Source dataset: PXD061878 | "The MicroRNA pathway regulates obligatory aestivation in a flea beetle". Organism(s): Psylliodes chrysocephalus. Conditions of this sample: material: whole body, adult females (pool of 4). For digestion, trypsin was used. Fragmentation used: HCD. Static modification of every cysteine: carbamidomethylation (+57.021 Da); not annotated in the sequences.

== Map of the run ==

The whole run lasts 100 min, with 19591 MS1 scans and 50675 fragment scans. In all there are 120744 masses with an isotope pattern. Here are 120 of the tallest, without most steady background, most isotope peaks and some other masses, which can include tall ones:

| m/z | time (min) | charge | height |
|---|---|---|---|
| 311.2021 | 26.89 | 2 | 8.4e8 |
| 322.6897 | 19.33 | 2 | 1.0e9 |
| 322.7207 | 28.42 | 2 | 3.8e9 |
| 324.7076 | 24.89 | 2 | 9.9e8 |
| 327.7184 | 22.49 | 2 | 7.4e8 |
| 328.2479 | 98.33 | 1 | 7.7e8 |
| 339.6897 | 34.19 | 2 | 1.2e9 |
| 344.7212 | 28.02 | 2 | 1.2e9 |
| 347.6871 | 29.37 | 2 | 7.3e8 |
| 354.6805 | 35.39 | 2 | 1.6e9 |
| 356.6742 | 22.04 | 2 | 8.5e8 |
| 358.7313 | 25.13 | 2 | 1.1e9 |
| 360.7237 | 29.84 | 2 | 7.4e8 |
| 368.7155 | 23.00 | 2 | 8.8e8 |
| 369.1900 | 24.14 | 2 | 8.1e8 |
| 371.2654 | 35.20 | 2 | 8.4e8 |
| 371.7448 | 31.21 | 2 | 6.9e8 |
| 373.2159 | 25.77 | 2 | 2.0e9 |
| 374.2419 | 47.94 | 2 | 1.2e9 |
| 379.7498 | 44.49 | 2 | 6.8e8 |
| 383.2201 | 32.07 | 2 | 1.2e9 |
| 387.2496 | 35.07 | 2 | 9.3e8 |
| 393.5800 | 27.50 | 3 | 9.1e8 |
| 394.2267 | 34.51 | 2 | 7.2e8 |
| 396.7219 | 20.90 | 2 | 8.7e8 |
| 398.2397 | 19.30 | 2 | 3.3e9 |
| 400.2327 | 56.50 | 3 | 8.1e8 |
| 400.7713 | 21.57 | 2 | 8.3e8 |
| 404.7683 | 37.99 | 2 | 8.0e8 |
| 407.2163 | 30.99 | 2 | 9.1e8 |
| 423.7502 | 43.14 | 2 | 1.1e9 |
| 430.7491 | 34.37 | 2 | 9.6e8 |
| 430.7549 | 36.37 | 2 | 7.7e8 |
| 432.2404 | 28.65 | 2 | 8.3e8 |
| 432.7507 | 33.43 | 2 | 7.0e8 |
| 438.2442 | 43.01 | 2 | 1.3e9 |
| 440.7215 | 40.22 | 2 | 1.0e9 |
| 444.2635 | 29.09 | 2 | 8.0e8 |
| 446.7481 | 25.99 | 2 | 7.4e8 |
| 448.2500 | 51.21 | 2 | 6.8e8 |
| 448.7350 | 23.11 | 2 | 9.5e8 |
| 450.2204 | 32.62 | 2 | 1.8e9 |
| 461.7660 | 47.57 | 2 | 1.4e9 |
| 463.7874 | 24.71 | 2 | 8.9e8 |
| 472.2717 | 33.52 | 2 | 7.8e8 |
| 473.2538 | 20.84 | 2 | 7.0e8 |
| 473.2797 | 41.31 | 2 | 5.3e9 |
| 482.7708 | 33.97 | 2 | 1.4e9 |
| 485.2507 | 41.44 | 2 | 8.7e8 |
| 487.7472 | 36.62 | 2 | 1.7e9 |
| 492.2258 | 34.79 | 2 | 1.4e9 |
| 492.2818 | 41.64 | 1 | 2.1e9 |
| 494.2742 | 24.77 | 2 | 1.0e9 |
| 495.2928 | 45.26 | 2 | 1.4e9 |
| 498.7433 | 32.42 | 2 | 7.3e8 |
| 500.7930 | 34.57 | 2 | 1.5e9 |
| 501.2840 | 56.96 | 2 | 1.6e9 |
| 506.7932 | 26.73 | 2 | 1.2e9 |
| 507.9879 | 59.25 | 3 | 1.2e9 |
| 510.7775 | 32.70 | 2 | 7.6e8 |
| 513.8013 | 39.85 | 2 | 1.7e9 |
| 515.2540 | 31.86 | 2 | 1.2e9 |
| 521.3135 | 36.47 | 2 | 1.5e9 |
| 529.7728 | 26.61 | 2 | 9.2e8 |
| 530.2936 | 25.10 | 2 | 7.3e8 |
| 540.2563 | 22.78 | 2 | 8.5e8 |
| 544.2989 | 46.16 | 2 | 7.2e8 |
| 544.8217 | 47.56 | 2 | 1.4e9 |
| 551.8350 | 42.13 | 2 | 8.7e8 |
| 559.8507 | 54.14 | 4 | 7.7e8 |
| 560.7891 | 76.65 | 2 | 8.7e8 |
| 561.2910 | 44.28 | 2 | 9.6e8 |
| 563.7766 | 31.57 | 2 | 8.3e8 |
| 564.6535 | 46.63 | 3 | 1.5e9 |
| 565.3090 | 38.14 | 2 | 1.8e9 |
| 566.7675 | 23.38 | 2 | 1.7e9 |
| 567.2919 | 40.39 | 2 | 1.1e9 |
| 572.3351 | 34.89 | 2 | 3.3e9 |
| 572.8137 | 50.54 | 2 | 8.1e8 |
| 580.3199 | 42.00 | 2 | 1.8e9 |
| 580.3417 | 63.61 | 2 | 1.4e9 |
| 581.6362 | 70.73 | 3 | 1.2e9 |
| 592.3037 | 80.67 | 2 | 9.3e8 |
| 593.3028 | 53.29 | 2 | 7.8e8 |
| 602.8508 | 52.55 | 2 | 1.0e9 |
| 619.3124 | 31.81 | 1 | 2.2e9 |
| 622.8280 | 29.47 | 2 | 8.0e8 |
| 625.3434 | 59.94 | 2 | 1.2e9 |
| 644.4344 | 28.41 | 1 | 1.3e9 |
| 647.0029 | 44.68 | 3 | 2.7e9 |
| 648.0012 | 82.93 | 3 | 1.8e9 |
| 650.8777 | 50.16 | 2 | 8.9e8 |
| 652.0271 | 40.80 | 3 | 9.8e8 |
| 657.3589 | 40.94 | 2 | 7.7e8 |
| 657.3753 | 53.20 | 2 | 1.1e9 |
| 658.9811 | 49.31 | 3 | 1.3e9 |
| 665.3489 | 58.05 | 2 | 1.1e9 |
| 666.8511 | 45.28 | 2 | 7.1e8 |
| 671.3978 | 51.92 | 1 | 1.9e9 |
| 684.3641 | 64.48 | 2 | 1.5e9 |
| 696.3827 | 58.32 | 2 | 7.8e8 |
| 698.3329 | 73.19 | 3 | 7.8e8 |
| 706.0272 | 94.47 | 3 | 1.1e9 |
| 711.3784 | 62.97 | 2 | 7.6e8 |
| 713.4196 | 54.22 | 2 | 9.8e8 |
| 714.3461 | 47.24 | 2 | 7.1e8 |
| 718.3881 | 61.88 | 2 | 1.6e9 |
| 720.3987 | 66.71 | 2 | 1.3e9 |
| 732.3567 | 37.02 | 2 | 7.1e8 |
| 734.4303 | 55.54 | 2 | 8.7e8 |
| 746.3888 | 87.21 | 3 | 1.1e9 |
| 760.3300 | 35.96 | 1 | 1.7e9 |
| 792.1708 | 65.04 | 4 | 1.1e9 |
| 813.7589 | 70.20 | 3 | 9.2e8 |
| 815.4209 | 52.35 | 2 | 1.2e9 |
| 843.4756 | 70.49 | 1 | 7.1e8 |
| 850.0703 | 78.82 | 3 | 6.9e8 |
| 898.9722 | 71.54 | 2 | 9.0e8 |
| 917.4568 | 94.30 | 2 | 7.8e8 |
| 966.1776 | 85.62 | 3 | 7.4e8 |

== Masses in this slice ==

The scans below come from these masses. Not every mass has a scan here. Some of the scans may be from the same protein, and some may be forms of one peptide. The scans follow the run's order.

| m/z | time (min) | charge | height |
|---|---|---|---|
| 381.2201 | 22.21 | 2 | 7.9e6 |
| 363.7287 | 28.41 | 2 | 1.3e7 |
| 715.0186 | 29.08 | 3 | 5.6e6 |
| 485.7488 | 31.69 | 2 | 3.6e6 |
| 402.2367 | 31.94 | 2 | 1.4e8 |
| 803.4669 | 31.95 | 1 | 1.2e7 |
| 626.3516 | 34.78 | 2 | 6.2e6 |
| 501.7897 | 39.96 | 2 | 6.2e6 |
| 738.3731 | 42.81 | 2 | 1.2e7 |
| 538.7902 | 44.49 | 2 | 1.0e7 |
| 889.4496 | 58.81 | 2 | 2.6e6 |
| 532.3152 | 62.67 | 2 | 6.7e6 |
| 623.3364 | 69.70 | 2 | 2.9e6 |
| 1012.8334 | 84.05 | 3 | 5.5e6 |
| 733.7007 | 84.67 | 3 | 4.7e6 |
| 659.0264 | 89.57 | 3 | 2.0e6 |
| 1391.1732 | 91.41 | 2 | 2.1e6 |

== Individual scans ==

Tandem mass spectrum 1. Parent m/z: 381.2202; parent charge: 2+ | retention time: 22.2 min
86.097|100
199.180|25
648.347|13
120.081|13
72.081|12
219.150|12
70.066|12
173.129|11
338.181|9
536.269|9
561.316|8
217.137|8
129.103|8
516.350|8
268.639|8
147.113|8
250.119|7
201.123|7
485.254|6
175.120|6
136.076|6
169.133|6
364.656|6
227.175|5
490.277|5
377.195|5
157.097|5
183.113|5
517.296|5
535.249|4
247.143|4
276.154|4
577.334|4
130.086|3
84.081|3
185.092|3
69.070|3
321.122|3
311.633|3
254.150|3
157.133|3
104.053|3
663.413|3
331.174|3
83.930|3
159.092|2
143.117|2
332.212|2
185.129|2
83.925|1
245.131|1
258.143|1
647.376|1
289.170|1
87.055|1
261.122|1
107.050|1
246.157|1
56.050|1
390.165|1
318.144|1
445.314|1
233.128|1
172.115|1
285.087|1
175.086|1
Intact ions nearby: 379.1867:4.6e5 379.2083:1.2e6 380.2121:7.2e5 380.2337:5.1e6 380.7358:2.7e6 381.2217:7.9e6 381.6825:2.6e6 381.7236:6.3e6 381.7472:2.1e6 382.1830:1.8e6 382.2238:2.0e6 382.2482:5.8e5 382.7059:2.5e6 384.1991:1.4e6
Candidate: ISALMAR [confident]
Fragment annotation:
86.097: immonium L/I
104.053: immonium M
157.133: internal-AL-CO
173.129: a2
175.120: y1
183.113: b2-H2O
185.129: internal-AL
201.123: b2
217.137: internal-LM-CO
245.131: internal-LM
246.157: y2
254.150: b3-H2O
377.195: y3
490.277: y4
561.316: y5
648.347: y6

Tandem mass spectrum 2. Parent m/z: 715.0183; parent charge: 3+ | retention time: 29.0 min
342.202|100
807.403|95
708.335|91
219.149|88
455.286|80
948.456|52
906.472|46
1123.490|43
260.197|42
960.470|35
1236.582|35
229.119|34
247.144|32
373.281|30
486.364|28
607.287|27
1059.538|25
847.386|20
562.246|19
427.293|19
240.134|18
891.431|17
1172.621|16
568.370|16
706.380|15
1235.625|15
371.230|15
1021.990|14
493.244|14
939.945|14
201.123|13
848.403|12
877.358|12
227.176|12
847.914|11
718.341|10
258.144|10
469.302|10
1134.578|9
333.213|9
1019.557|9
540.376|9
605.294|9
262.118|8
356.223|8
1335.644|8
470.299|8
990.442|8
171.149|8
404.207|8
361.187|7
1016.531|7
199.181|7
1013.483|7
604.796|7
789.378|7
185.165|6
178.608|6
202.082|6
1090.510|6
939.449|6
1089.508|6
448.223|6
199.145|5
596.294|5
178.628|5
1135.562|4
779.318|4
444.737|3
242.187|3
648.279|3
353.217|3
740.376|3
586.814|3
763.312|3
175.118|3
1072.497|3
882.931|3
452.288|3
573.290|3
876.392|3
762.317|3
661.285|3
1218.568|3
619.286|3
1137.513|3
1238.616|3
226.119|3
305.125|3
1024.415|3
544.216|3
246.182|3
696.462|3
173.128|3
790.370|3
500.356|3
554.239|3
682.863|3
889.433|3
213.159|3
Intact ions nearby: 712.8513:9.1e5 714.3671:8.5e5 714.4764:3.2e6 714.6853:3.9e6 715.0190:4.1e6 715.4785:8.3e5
Candidate: VFNSSEDKTDIVVTNCSVK selected as M+1 [confident]
Fragment annotation:
171.149: internal-VV-CO
173.128: internal-VT-CO
185.165: internal-IV-CO
199.145: internal-VV
201.123: internal-VT
202.082: internal-NS
213.159: internal-IV
219.149: a2
229.119: internal-DI
246.182: y2
247.144: b2
262.118: internal-FN
333.213: y3
361.187: b3
404.207: y7++
444.737: y8-H2O++
448.223: b4
493.244: y4
562.246: b10++
607.287: y5
708.335: y6
779.318: b7
790.370: y7-NH3
807.403: y7
847.914: y15++
891.431: y16++
906.472: y8
939.449: y17-H2O++
939.945: y17-H2O++ iso1
948.456: y17++
1013.483: y18-NH3++
1019.557: y9
1021.990: y18++
1123.490: b10
1134.578: y10
1218.568: b11-H2O
1235.625: y11
1236.582: b11
1335.644: b12

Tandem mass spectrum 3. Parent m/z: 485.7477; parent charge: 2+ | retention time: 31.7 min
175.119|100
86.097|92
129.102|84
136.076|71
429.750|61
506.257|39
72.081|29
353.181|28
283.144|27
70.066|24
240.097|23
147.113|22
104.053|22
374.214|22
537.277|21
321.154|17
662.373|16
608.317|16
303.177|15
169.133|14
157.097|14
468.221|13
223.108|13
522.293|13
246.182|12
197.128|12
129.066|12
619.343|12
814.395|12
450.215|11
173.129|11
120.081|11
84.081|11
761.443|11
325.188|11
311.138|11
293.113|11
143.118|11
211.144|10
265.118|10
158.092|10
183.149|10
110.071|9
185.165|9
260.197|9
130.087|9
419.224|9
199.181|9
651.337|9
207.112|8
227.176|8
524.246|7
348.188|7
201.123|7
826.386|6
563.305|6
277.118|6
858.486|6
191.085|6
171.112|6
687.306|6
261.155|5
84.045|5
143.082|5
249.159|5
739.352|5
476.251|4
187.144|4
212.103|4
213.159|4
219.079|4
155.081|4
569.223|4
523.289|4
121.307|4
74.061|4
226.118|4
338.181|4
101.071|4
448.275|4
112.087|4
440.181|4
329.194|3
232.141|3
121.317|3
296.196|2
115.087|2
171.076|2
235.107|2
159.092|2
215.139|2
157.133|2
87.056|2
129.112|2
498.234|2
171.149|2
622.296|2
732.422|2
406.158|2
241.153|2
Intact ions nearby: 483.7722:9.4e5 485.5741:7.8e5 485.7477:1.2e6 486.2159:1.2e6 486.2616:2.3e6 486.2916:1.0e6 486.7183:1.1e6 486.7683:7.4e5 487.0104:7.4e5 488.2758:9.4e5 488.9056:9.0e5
Candidate: GVYEFEVK [likely]
Fragment annotation:
72.081: immonium V
84.045: immonium E-H2O
84.081: immonium K-NH3
120.081: immonium F
129.102: a2
130.087: y1-NH3
136.076: immonium Y
147.113: y1
157.097: b2
246.182: y2
406.158: internal-EFE
440.181: internal-YEF
522.293: y4
569.223: internal-YEFE
651.337: y5
814.395: y6
Probable co-eluting peptide: AGAGSATLSMAYAGAR, charge 3, m/z 485.57; its peaks: b2 129.066, y1 175.119, y3 303.177, y4 374.214, y5 537.277, y6 608.317, y7 739.352, y8 826.386

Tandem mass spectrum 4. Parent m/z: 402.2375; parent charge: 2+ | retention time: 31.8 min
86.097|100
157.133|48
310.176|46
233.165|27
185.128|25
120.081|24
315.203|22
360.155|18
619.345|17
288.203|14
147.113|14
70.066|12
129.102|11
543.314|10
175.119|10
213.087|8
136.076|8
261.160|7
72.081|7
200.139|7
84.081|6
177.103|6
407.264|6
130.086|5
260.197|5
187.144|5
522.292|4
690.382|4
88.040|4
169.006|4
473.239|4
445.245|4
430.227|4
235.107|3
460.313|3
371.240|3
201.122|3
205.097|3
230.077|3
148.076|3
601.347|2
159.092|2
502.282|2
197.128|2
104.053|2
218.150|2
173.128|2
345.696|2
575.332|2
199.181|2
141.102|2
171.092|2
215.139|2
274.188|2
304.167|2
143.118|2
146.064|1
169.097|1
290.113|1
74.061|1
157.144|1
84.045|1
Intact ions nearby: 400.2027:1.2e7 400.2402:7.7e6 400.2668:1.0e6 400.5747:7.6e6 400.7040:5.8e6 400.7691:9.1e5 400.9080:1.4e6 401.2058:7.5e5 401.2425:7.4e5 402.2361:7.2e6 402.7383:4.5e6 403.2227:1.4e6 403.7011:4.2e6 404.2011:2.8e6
Candidate: LFIDPAK [confident]
Fragment annotation:
70.066: immonium P
84.081: immonium K-NH3
86.097: immonium L/I
88.040: immonium D
120.081: immonium F
129.102: y1-H2O
130.086: y1-NH3
141.102: internal-PA-CO
147.113: y1
169.097: internal-PA
200.139: y2-H2O
201.122: y2-NH3
213.087: internal-DP
218.150: y2
233.165: a2
261.160: b2
315.203: y3
345.696: y6++
430.227: y4
473.239: internal-FIDP
543.314: y5
690.382: y6

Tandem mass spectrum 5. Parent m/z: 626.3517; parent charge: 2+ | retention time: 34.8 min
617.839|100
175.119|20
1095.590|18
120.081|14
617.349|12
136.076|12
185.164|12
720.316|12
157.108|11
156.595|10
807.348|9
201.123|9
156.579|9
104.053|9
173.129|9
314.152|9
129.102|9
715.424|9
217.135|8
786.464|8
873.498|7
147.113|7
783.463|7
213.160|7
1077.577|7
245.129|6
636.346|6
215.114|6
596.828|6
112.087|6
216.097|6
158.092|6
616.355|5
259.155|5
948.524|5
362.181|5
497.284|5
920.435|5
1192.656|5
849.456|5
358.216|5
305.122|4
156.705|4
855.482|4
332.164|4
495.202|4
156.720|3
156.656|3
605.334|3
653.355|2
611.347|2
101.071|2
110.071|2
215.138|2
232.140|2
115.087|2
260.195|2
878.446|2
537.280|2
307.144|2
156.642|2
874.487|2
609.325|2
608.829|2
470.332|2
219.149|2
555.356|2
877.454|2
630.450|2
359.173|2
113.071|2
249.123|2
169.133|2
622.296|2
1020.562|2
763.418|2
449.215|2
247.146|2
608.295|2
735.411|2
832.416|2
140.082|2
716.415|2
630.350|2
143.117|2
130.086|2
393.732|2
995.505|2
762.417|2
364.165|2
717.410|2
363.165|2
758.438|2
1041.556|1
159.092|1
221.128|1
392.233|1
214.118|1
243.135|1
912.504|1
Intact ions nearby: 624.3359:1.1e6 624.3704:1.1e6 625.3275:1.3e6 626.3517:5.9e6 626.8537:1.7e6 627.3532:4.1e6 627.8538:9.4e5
Candidate: RFVNVVASFGR [confident]
Fragment annotation:
112.087: immonium R-NH3
120.081: immonium F
157.108: y1-H2O
158.092: y1-NH3
175.119: y1
214.118: internal-VN
215.114: y2-NH3
219.149: internal-FV-CO
232.140: y2
247.146: internal-FV
358.216: b6++
362.181: y3-NH3
363.165: internal-ASFG
393.732: b7++
449.215: y4-NH3
537.280: y5
616.355: b5
617.349: prec-H2O++
617.839: prec-NH3++
636.346: y6
715.424: b6
717.410: y7-H2O
735.411: y7
786.464: b7
849.456: y8
855.482: b8-H2O
873.498: b8
948.524: y9
1020.562: b9
1077.577: b10
1095.590: y10
Probable co-eluting peptide: LSMLSPQGMCK, charge 2, m/z 626.30; its peaks: y1 147.113, b2 201.123, y2 307.144, b3 332.164, y4 495.202, y6 720.316, y7 807.348, y8 920.435

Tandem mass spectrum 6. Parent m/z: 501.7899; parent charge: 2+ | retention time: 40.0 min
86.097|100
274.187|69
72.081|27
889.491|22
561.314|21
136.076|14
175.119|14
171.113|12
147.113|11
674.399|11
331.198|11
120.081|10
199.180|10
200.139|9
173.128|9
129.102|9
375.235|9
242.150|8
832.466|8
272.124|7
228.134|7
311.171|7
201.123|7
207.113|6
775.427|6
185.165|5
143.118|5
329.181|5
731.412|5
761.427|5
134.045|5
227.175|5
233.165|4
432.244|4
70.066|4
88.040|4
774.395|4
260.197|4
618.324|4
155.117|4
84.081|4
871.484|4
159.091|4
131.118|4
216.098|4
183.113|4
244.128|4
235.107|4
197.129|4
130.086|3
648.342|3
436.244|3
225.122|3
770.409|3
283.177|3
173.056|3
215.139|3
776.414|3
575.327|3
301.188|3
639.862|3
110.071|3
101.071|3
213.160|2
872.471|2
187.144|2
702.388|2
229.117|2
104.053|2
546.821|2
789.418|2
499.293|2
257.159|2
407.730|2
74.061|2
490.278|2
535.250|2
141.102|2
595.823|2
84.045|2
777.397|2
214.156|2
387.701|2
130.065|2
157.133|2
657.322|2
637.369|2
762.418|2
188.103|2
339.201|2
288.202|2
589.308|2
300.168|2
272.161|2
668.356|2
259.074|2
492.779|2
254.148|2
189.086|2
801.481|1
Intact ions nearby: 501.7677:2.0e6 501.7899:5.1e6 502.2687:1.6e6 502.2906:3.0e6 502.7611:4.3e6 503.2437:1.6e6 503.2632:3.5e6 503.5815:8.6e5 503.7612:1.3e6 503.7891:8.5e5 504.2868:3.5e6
Candidate: LGGTLWTVR [confident]
Fragment annotation:
72.081: immonium V
74.061: immonium T
86.097: immonium L/I
143.118: a2
159.091: immonium W
171.113: b2
173.128: internal-TV-CO
175.119: y1
183.113: internal-TV-H2O
187.144: internal-TL-CO
197.129: internal-TL-H2O
200.139: a3
201.123: internal-TV
215.139: internal-TL
216.098: internal-GGT
228.134: b3
254.148: internal-GTL-H2O
257.159: y2-NH3
272.161: internal-GTL
274.187: y2
301.188: a4
311.171: b4-H2O
329.181: b4
375.235: y3
407.730: y7-H2O++
436.244: y8-H2O++
561.314: y4
674.399: y5
832.466: y7
871.484: y8-H2O
889.491: y8

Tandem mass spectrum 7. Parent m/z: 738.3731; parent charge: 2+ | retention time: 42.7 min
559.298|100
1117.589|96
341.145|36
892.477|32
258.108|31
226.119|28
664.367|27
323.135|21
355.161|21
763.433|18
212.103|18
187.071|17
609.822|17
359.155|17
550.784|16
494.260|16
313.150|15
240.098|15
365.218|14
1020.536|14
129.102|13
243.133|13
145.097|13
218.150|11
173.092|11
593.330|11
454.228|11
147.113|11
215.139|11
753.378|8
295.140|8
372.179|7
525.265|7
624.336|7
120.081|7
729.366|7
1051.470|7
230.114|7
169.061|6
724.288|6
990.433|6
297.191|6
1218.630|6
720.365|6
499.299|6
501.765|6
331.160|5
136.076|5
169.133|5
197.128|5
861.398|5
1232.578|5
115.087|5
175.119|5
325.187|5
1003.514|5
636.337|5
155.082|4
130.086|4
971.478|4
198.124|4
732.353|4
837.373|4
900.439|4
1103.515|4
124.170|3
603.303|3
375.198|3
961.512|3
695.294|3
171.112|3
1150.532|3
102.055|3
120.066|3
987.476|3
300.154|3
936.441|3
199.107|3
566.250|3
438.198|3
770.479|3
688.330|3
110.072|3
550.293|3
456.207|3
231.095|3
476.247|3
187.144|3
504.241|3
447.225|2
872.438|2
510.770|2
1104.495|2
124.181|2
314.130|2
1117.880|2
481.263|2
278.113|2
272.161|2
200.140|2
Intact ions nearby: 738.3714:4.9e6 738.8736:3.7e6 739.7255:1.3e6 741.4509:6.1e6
Candidate: EGATPQEVAVEFAK [confident]
Fragment annotation:
102.055: a1
120.081: immonium F
129.102: y1-H2O
130.086: y1-NH3
145.097: internal-AT-CO
147.113: y1
155.082: internal-AT-H2O
169.061: b2-H2O
171.112: internal-VA
173.092: internal-AT
187.071: b2
198.124: internal-PQ-CO
199.107: internal-TP
200.140: y2-H2O
218.150: y2
226.119: internal-PQ
230.114: a3
240.098: b3-H2O
258.108: b3
300.154: internal-EVA
331.160: a4
341.145: b4-H2O
355.161: internal-PQE
359.155: b4
365.218: y3
438.198: b5-H2O
447.225: internal-AVEF
454.228: internal-PQEV
456.207: b5
476.247: y4-H2O
494.260: y4
501.765: y9-H2O++
510.770: y9++
525.265: internal-PQEVA
550.293: y10-H2O++
550.784: y10-NH3++
559.298: y10++
593.330: y5
609.822: y11++
624.336: internal-PQEVAV
636.337: y12-H2O++
664.367: y6
695.294: b7-H2O
729.366: prec-H2O++
763.433: y7
892.477: y8
1003.514: y9-NH3
1020.536: y9
1117.589: y10
1218.630: y11

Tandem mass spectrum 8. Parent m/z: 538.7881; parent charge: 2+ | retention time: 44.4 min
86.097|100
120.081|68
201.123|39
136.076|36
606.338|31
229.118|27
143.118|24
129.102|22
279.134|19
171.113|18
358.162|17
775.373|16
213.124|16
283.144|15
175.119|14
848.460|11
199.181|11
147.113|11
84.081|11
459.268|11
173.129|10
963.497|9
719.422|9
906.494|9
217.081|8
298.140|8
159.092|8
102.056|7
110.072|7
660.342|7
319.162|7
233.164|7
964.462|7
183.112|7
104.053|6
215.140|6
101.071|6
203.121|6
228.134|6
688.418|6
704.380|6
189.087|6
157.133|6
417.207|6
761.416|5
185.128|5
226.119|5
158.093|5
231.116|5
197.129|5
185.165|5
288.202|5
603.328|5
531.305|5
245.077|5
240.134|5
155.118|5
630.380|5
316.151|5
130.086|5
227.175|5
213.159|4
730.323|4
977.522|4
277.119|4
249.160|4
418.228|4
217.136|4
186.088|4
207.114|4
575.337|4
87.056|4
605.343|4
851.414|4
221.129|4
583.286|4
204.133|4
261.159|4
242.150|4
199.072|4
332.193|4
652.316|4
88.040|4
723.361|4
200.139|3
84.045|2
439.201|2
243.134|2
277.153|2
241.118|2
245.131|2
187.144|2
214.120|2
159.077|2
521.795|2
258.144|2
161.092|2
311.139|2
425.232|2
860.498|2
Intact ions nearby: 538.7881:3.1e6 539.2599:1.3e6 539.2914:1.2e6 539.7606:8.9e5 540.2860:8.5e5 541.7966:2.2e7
Candidate: IDEIFGNIR [confident]
Fragment annotation:
84.045: immonium E-H2O
86.097: immonium L/I
87.056: immonium N
88.040: immonium D
102.056: immonium E
120.081: immonium F
158.093: y1-NH3
175.119: y1
201.123: a2
229.118: b2
288.202: y2
358.162: b3
459.268: y4
606.338: y5
719.422: y6
848.460: y7
963.497: y8

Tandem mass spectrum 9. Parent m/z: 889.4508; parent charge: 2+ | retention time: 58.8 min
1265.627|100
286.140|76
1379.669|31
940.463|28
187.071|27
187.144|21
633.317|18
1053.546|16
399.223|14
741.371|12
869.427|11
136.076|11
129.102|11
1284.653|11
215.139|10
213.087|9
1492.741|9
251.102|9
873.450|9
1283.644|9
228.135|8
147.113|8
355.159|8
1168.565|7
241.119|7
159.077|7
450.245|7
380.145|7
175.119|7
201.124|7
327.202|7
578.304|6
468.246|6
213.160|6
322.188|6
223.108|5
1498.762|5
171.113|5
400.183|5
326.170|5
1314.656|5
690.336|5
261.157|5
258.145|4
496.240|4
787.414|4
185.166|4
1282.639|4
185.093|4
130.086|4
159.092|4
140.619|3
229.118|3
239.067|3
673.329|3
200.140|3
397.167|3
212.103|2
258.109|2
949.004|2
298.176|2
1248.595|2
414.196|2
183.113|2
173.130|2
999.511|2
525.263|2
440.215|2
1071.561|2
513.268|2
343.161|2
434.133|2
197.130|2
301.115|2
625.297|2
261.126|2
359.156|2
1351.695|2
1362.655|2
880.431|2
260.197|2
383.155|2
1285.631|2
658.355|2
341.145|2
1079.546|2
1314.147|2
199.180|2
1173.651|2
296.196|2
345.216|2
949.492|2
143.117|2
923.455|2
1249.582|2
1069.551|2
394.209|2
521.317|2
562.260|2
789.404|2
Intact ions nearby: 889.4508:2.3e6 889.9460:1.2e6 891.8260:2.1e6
Candidate: DAVLNPDIAQYQQFR [confident]
Fragment annotation:
136.076: immonium Y
143.117: internal-AV-CO
159.077: a2
171.113: internal-AV
175.119: y1
185.093: internal-PD-CO
185.166: internal-VL-CO
187.071: b2
200.140: internal-LN-CO
201.124: internal-DI-CO
212.103: internal-NP
213.087: internal-PD
213.160: internal-VL
228.135: internal-LN
229.118: internal-DI
258.145: a3
286.140: b3
322.188: y2
326.170: internal-PDI
327.202: internal-VLN
399.223: b4
440.215: internal-LNPD
450.245: y3
496.240: b5-NH3
513.268: b5
525.263: internal-PDIAQ
578.304: y4
633.317: y10++
690.336: y11++
741.371: y5
787.414: y13-H2O++
869.427: y6
880.431: prec-H2O++
940.463: y7
1053.546: y8
1168.565: y9
1248.595: y10-NH3
1265.627: y10
1362.655: y11-NH3
1379.669: y11
1492.741: y12

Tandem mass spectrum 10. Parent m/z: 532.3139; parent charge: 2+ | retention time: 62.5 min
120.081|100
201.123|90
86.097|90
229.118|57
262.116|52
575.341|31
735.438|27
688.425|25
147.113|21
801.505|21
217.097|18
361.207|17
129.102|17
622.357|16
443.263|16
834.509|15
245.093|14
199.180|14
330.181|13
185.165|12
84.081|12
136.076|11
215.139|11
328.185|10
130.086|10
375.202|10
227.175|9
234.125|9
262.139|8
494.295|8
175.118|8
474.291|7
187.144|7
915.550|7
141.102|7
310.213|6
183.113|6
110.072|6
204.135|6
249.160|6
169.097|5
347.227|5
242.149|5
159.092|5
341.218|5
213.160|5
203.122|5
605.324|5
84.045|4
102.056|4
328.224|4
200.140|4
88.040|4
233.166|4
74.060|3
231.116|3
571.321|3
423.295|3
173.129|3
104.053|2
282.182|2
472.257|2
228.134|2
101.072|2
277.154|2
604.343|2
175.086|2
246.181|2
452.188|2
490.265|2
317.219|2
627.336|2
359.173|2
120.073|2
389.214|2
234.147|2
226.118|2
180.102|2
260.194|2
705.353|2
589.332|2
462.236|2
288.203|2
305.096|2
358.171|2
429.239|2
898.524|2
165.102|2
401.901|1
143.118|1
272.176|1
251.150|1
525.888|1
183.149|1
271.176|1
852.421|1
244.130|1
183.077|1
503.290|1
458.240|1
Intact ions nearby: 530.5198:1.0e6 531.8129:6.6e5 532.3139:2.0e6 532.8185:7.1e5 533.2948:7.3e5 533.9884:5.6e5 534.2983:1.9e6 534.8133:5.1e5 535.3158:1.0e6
Candidate: FNLLTIVDK selected as M+1 [confident]
Fragment annotation:
74.060: immonium T
84.081: immonium K-NH3
86.097: immonium L/I
88.040: immonium D
120.081: immonium F
129.102: y1-H2O
130.086: y1-NH3
147.113: y1
185.165: internal-IV-CO
187.144: internal-LT-CO
199.180: internal-LL-CO
200.140: internal-NL-CO
213.160: internal-IV
215.139: internal-LT
227.175: internal-LL
228.134: internal-NL
234.125: a2
244.130: y2-H2O
245.093: b2-NH3
262.116: b2
262.139: y2
310.213: internal-LLT-H2O
328.185: internal-IVD
328.224: internal-LLT
341.218: internal-NLL
361.207: y3
375.202: b3
474.291: y4
571.321: b5-H2O
575.341: y5
589.332: b5
688.425: y6
801.505: y7
898.524: y8-NH3
915.550: y8

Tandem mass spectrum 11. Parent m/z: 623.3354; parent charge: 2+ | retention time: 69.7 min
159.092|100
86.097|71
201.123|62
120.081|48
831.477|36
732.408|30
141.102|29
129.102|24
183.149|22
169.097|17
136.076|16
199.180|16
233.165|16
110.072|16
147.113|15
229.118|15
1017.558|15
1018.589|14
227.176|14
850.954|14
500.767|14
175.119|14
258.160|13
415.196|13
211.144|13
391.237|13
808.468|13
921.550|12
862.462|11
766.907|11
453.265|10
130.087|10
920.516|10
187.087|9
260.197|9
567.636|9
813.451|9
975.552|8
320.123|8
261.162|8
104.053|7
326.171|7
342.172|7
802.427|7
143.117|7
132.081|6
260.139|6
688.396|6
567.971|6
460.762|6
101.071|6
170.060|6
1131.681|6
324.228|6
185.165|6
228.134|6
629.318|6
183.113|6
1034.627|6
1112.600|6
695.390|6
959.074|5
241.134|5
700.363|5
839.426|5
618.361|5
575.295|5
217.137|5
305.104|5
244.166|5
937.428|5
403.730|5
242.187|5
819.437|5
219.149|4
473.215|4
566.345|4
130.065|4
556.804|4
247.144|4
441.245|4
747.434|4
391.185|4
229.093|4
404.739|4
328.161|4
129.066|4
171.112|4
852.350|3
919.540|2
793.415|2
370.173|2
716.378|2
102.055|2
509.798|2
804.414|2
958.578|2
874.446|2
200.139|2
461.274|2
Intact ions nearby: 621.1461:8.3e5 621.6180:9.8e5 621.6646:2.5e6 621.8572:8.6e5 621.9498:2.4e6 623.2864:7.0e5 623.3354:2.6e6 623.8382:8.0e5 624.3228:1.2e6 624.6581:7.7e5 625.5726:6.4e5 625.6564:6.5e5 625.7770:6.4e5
Candidate: DLWVNNIMLK [confident]
Fragment annotation:
86.097: immonium L/I
104.053: immonium M
129.102: y1-H2O
130.087: y1-NH3
147.113: y1
159.092: immonium W
201.123: a2
229.118: b2
242.187: y2-H2O
260.197: y2
328.161: internal-VNN
391.237: y3
415.196: b3
441.245: internal-VNNI
473.215: internal-NNIM
500.767: y8-NH3++
618.361: y5
732.408: y6
831.477: y7
1017.558: y8

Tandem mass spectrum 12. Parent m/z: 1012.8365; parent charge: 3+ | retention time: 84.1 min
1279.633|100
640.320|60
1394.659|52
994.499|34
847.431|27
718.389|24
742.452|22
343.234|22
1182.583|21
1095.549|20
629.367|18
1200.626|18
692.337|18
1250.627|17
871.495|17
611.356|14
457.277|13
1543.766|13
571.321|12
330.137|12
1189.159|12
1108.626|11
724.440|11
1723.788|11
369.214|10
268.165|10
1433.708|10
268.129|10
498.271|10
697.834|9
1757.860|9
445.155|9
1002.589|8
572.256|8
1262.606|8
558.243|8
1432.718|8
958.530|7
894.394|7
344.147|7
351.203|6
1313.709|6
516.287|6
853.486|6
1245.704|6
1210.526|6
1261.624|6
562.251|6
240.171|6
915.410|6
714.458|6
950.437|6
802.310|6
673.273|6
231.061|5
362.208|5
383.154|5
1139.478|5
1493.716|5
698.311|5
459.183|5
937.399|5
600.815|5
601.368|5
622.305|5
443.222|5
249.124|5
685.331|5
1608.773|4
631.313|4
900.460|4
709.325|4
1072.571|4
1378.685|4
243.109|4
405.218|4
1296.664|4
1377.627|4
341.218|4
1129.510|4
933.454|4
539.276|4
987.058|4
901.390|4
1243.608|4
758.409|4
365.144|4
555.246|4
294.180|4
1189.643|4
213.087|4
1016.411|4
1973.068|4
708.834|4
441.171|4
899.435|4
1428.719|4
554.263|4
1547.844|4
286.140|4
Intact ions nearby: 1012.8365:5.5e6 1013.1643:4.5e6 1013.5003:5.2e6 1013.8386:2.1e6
Candidate: GPITFLLESNQIDDVDPSTFEFNNPVK [confident]
Fragment annotation:
213.087: internal-DP
231.061: internal-DD
240.171: a3
243.109: internal-NQ
249.124: internal-TF
268.129: internal-PST-H2O
268.165: b3
286.140: internal-PST
341.218: a4
343.234: y3
344.147: internal-IDD
351.203: b4-H2O
362.208: internal-ITF
369.214: b4
445.155: internal-DDVD
457.277: y4
459.183: internal-ESNQ
498.271: b5-H2O
516.287: b5
539.276: y9-H2O++
562.251: internal-PSTFE
571.321: y5
601.368: a6
611.356: b6-H2O
629.367: b6
631.313: y11-H2O++
640.320: y11++
697.834: y12++
709.325: internal-PSTFEF
714.458: a7
718.389: y6
724.440: b7-H2O
742.452: b7
847.431: y7
853.486: b8-H2O
871.495: b8
958.530: b9
994.499: y8
1072.571: b10
1095.549: y9
1182.583: y10
1200.626: b11
1261.624: y11-H2O
1262.606: y11-NH3
1279.633: y11
1313.709: b12
1377.627: y12-NH3
1394.659: y12
1493.716: y13
1543.766: b14
1723.788: y15
1757.860: b16

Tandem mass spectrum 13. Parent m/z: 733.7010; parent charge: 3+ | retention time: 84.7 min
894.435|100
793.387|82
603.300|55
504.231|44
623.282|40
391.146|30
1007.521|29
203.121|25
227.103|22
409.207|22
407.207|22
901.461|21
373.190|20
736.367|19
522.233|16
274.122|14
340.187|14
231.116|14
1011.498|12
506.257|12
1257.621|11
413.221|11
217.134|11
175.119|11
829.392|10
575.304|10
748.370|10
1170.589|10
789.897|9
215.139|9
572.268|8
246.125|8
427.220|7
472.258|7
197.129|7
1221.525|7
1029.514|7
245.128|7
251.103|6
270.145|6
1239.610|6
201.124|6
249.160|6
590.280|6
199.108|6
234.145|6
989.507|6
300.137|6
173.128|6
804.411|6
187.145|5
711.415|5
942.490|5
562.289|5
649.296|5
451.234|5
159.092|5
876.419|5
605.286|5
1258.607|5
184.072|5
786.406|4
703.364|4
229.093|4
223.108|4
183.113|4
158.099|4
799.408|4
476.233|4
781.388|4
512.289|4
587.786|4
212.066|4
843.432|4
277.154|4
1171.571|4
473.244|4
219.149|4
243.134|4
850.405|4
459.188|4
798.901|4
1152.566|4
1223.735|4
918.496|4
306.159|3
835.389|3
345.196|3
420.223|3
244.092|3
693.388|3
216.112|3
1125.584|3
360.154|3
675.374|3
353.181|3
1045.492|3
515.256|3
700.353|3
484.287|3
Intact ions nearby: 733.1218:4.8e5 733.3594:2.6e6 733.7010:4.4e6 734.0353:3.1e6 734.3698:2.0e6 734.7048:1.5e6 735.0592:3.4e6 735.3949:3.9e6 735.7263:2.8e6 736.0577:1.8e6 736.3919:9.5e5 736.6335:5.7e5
Candidate: MVCLVPEISYLTGLTDTMR [confident]
Fragment annotation:
173.128: internal-IS-CO
175.119: y1
183.113: internal-IS-H2O
187.145: internal-LT-CO
197.129: internal-VP
199.108: internal-PE-CO
201.124: internal-IS
203.121: a2
215.139: internal-LT
223.108: internal-SY-CO
227.103: internal-PE
231.116: b2
243.134: internal-EI
246.125: internal-CL-CO
249.160: internal-YL-CO
251.103: internal-SY
274.122: internal-CL
277.154: internal-YL
306.159: y2
340.187: internal-PEI
373.190: internal-VCL
391.146: b3
407.207: y3
427.220: internal-PEIS
472.258: internal-VCLV
476.233: a4
504.231: b4
522.233: y4
575.304: a5
590.280: internal-PEISY
603.300: b5
623.282: y5
700.353: b6
703.364: internal-PEISYL
736.367: y6
789.897: y14-H2O++
793.387: y7
798.901: y14++
799.408: y14++ iso1
829.392: b7
876.419: y8-H2O
894.435: y8
989.507: y9-H2O
1007.521: y9
1011.498: b9-H2O
1029.514: b9
1152.566: y10-H2O
1170.589: y10
1239.610: y11-H2O
1257.621: y11

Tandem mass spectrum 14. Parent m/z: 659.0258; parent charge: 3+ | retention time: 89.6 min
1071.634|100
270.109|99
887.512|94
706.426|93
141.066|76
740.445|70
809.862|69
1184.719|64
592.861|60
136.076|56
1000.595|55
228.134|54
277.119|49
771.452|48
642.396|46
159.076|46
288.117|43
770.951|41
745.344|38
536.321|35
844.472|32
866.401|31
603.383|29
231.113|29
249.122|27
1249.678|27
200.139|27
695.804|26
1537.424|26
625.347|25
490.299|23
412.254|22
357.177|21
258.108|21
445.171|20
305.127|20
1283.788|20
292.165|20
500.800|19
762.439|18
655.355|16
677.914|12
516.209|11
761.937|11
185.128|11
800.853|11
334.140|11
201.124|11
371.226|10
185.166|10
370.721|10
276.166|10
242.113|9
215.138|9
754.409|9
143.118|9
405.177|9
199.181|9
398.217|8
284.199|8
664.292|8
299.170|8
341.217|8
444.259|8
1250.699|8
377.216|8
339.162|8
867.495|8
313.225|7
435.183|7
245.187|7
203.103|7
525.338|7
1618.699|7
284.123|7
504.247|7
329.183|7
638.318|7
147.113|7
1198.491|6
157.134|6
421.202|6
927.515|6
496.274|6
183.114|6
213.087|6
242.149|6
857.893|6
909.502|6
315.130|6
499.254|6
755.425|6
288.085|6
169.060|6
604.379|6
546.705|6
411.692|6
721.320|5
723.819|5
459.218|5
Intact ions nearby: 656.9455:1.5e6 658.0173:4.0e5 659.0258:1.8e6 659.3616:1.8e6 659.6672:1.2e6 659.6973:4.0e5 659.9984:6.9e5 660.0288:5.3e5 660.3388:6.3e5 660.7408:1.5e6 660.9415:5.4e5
Candidate: GTEFEGAVIALFHLLTTR [confident]
Fragment annotation:
141.066: b2-H2O
157.134: internal-IA-CO
159.076: b2
185.128: internal-IA
203.103: internal-TT
215.138: internal-LT
228.134: internal-GAV
249.122: internal-EF-CO
258.108: internal-EGA
270.109: b3-H2O
276.166: y2
277.119: internal-EF
284.199: internal-AVI
288.117: b3
334.140: internal-FEG
341.217: internal-GAVI
357.177: internal-EGAV
370.721: y6++
377.216: y3
398.217: internal-LFH
405.177: internal-FEGA
435.183: b4
444.259: y7++
490.299: y4
500.800: y8++
536.321: y9++
592.861: y10++
603.383: y5
642.396: y11++
677.914: y12++
706.426: y13++
740.445: y6
761.937: y14-H2O++
762.439: y14-NH3++
770.951: y14++
771.452: y14++ iso1
844.472: y15++
887.512: y7
1000.595: y8
1071.634: y9
1184.719: y10
1283.788: y11

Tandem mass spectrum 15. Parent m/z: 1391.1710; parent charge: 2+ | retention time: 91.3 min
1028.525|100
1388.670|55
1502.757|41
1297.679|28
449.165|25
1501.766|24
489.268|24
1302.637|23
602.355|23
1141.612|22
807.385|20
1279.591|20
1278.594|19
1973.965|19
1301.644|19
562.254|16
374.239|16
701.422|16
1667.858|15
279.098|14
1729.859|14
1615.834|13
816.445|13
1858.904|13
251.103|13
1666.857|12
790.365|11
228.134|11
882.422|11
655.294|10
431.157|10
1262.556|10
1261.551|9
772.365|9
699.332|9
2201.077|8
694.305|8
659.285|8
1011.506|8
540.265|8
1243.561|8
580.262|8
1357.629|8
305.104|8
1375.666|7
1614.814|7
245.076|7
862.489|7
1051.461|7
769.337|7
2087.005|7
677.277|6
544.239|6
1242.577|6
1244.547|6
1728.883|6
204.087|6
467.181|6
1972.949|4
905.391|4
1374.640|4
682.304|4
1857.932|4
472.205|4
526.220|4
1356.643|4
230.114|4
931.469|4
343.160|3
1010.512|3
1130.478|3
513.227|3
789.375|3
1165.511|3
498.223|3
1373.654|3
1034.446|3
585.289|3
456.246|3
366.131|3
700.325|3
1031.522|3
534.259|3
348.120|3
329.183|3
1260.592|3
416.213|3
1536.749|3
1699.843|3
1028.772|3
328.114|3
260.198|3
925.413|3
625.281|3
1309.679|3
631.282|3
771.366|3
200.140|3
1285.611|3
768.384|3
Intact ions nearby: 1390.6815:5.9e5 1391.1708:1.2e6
Candidate: DYSTLNLDENLLSCLPDDVLDNIK selected as M+2 [probable]; DYSTLNLDEN[Deamidated]LLSCLPDDVLDNIK selected as M+1 [unlikely]
Either deamidation, or the instrument picked a heavier isotope.
Fragment annotation (best match):
200.140: internal-LN-CO
228.134: internal-LN
245.076: internal-DE
251.103: a2
260.198: y2
279.098: b2
328.114: internal-PDD
329.183: internal-TLN
343.160: internal-NLD
348.120: b3-H2O
366.131: b3
374.239: y3
416.213: internal-STLN
449.165: b4-H2O
456.246: internal-LNLD
467.181: b4
472.205: internal-NLDE
489.268: y4
540.265: internal-PDDVL
562.254: b5-H2O
580.262: b5
602.355: y5
655.294: internal-PDDVLD
677.277: b6-NH3
694.305: b6
701.422: y6
789.375: b7-H2O
790.365: b7-NH3
807.385: b7
816.445: y7
905.391: b8-NH3
931.469: y8
1010.512: y9-H2O
1011.506: y9-NH3
1028.525: y9
1034.446: b9-NH3
1051.461: b9
1141.612: y10
1165.511: b10
1260.592: b11-H2O
1261.551: b11-NH3
1262.556: b11-NH3 iso1
1278.594: b11
1279.591: b11 iso1
1301.644: y11
1302.637: y11 iso1
1373.654: b12-H2O
1374.640: b12-NH3
1388.670: y12
1501.766: y13
1502.757: y13 iso1
1614.814: y14
1728.883: y15
1857.932: y16
1972.949: y17
1973.965: y17 iso1

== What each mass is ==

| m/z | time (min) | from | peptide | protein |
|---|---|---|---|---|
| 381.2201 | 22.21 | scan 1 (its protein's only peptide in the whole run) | ISALMAR | Calcium channel flower (A0A9P0D3N0) (rests on one peptide) |
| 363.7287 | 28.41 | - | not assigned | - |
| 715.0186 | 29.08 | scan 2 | VFNSSEDKTDIVVTNCSVK selected as M+1 | Uncharacterized protein (A0A9P0CXU6) |
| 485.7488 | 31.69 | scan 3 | GVYEFEVK (uncertain) | Argonaute 3 (A0A9P0DC16), if the peptide is right |
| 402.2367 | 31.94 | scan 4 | LFIDPAK | H/ACA ribonucleoprotein complex subunit (A0A9P0D7K2) |
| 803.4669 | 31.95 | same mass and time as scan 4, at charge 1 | LFIDPAK | H/ACA ribonucleoprotein complex subunit (A0A9P0D7K2) |
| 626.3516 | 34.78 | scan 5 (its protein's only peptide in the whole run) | RFVNVVASFGR | Ubiquitin-like domain-containing protein (A0A9P0CRT9) (rests on one peptide) |
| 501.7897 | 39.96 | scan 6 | LGGTLWTVR | Argonaute 3 (A0A9P0DC16) |
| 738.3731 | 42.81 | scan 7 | EGATPQEVAVEFAK | Uncharacterized protein (A0A9P0CXU6) |
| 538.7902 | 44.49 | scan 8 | IDEIFGNIR | H/ACA ribonucleoprotein complex subunit (A0A9P0D7K2) |
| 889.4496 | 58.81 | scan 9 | DAVLNPDIAQYQQFR | Uncharacterized protein (A0A9P0CXU6) |
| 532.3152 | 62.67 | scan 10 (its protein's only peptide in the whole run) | FNLLTIVDK selected as M+1 | Uncharacterized protein (A0A9P0GDM4) (rests on one peptide) |
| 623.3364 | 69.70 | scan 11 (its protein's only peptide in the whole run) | DLWVNNIMLK | CHK kinase-like domain-containing protein (A0A9P0G8F4) (rests on one peptide) |
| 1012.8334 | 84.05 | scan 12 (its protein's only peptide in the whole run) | GPITFLLESNQIDDVDPSTFEFNNPVK | Uncharacterized protein (A0A9P0GDM4) (rests on one peptide) |
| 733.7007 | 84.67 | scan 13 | MVCLVPEISYLTGLTDTMR | Argonaute 3 (A0A9P0DC16) |
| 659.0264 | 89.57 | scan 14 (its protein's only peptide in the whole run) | GTEFEGAVIALFHLLTTR | Translocon Sec61/SecY plug domain-containing protein (A0A9P0CQ64) (rests on one peptide) |
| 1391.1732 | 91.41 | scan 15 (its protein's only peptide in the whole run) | DYSTLNLDENLLSCLPDDVLDNIK selected as M+2 | Uncharacterized protein (A0A9P0GDM4) (rests on one peptide) |

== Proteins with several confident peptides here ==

- Scans 2, 7 and 9: 3 peptides of Uncharacterized protein (PSYICH_LOCUS10360, A0A9P0CXU6). These scans cover residues 254-268, 327-345 and 347-360 of its 376 residues.
- Scans 4 and 8: 2 peptides of H/ACA ribonucleoprotein complex subunit (PSYICH_LOCUS12787, A0A9P0D7K2). These scans cover residues 92-100 and 123-129 of its 233 residues.
- Scans 6 and 13: 2 peptides of Argonaute 3 (PSYICH_LOCUS14977, A0A9P0DC16). These scans cover residues 385-403 and 619-627 of its 864 residues. Scan 3 may belong here too.
- Scans 10, 12 and 15: 3 peptides of Uncharacterized protein (PSYICH_LOCUS6562, A0A9P0GDM4). These scans cover residues 185-193, 205-231 and 251-274 of its 325 residues.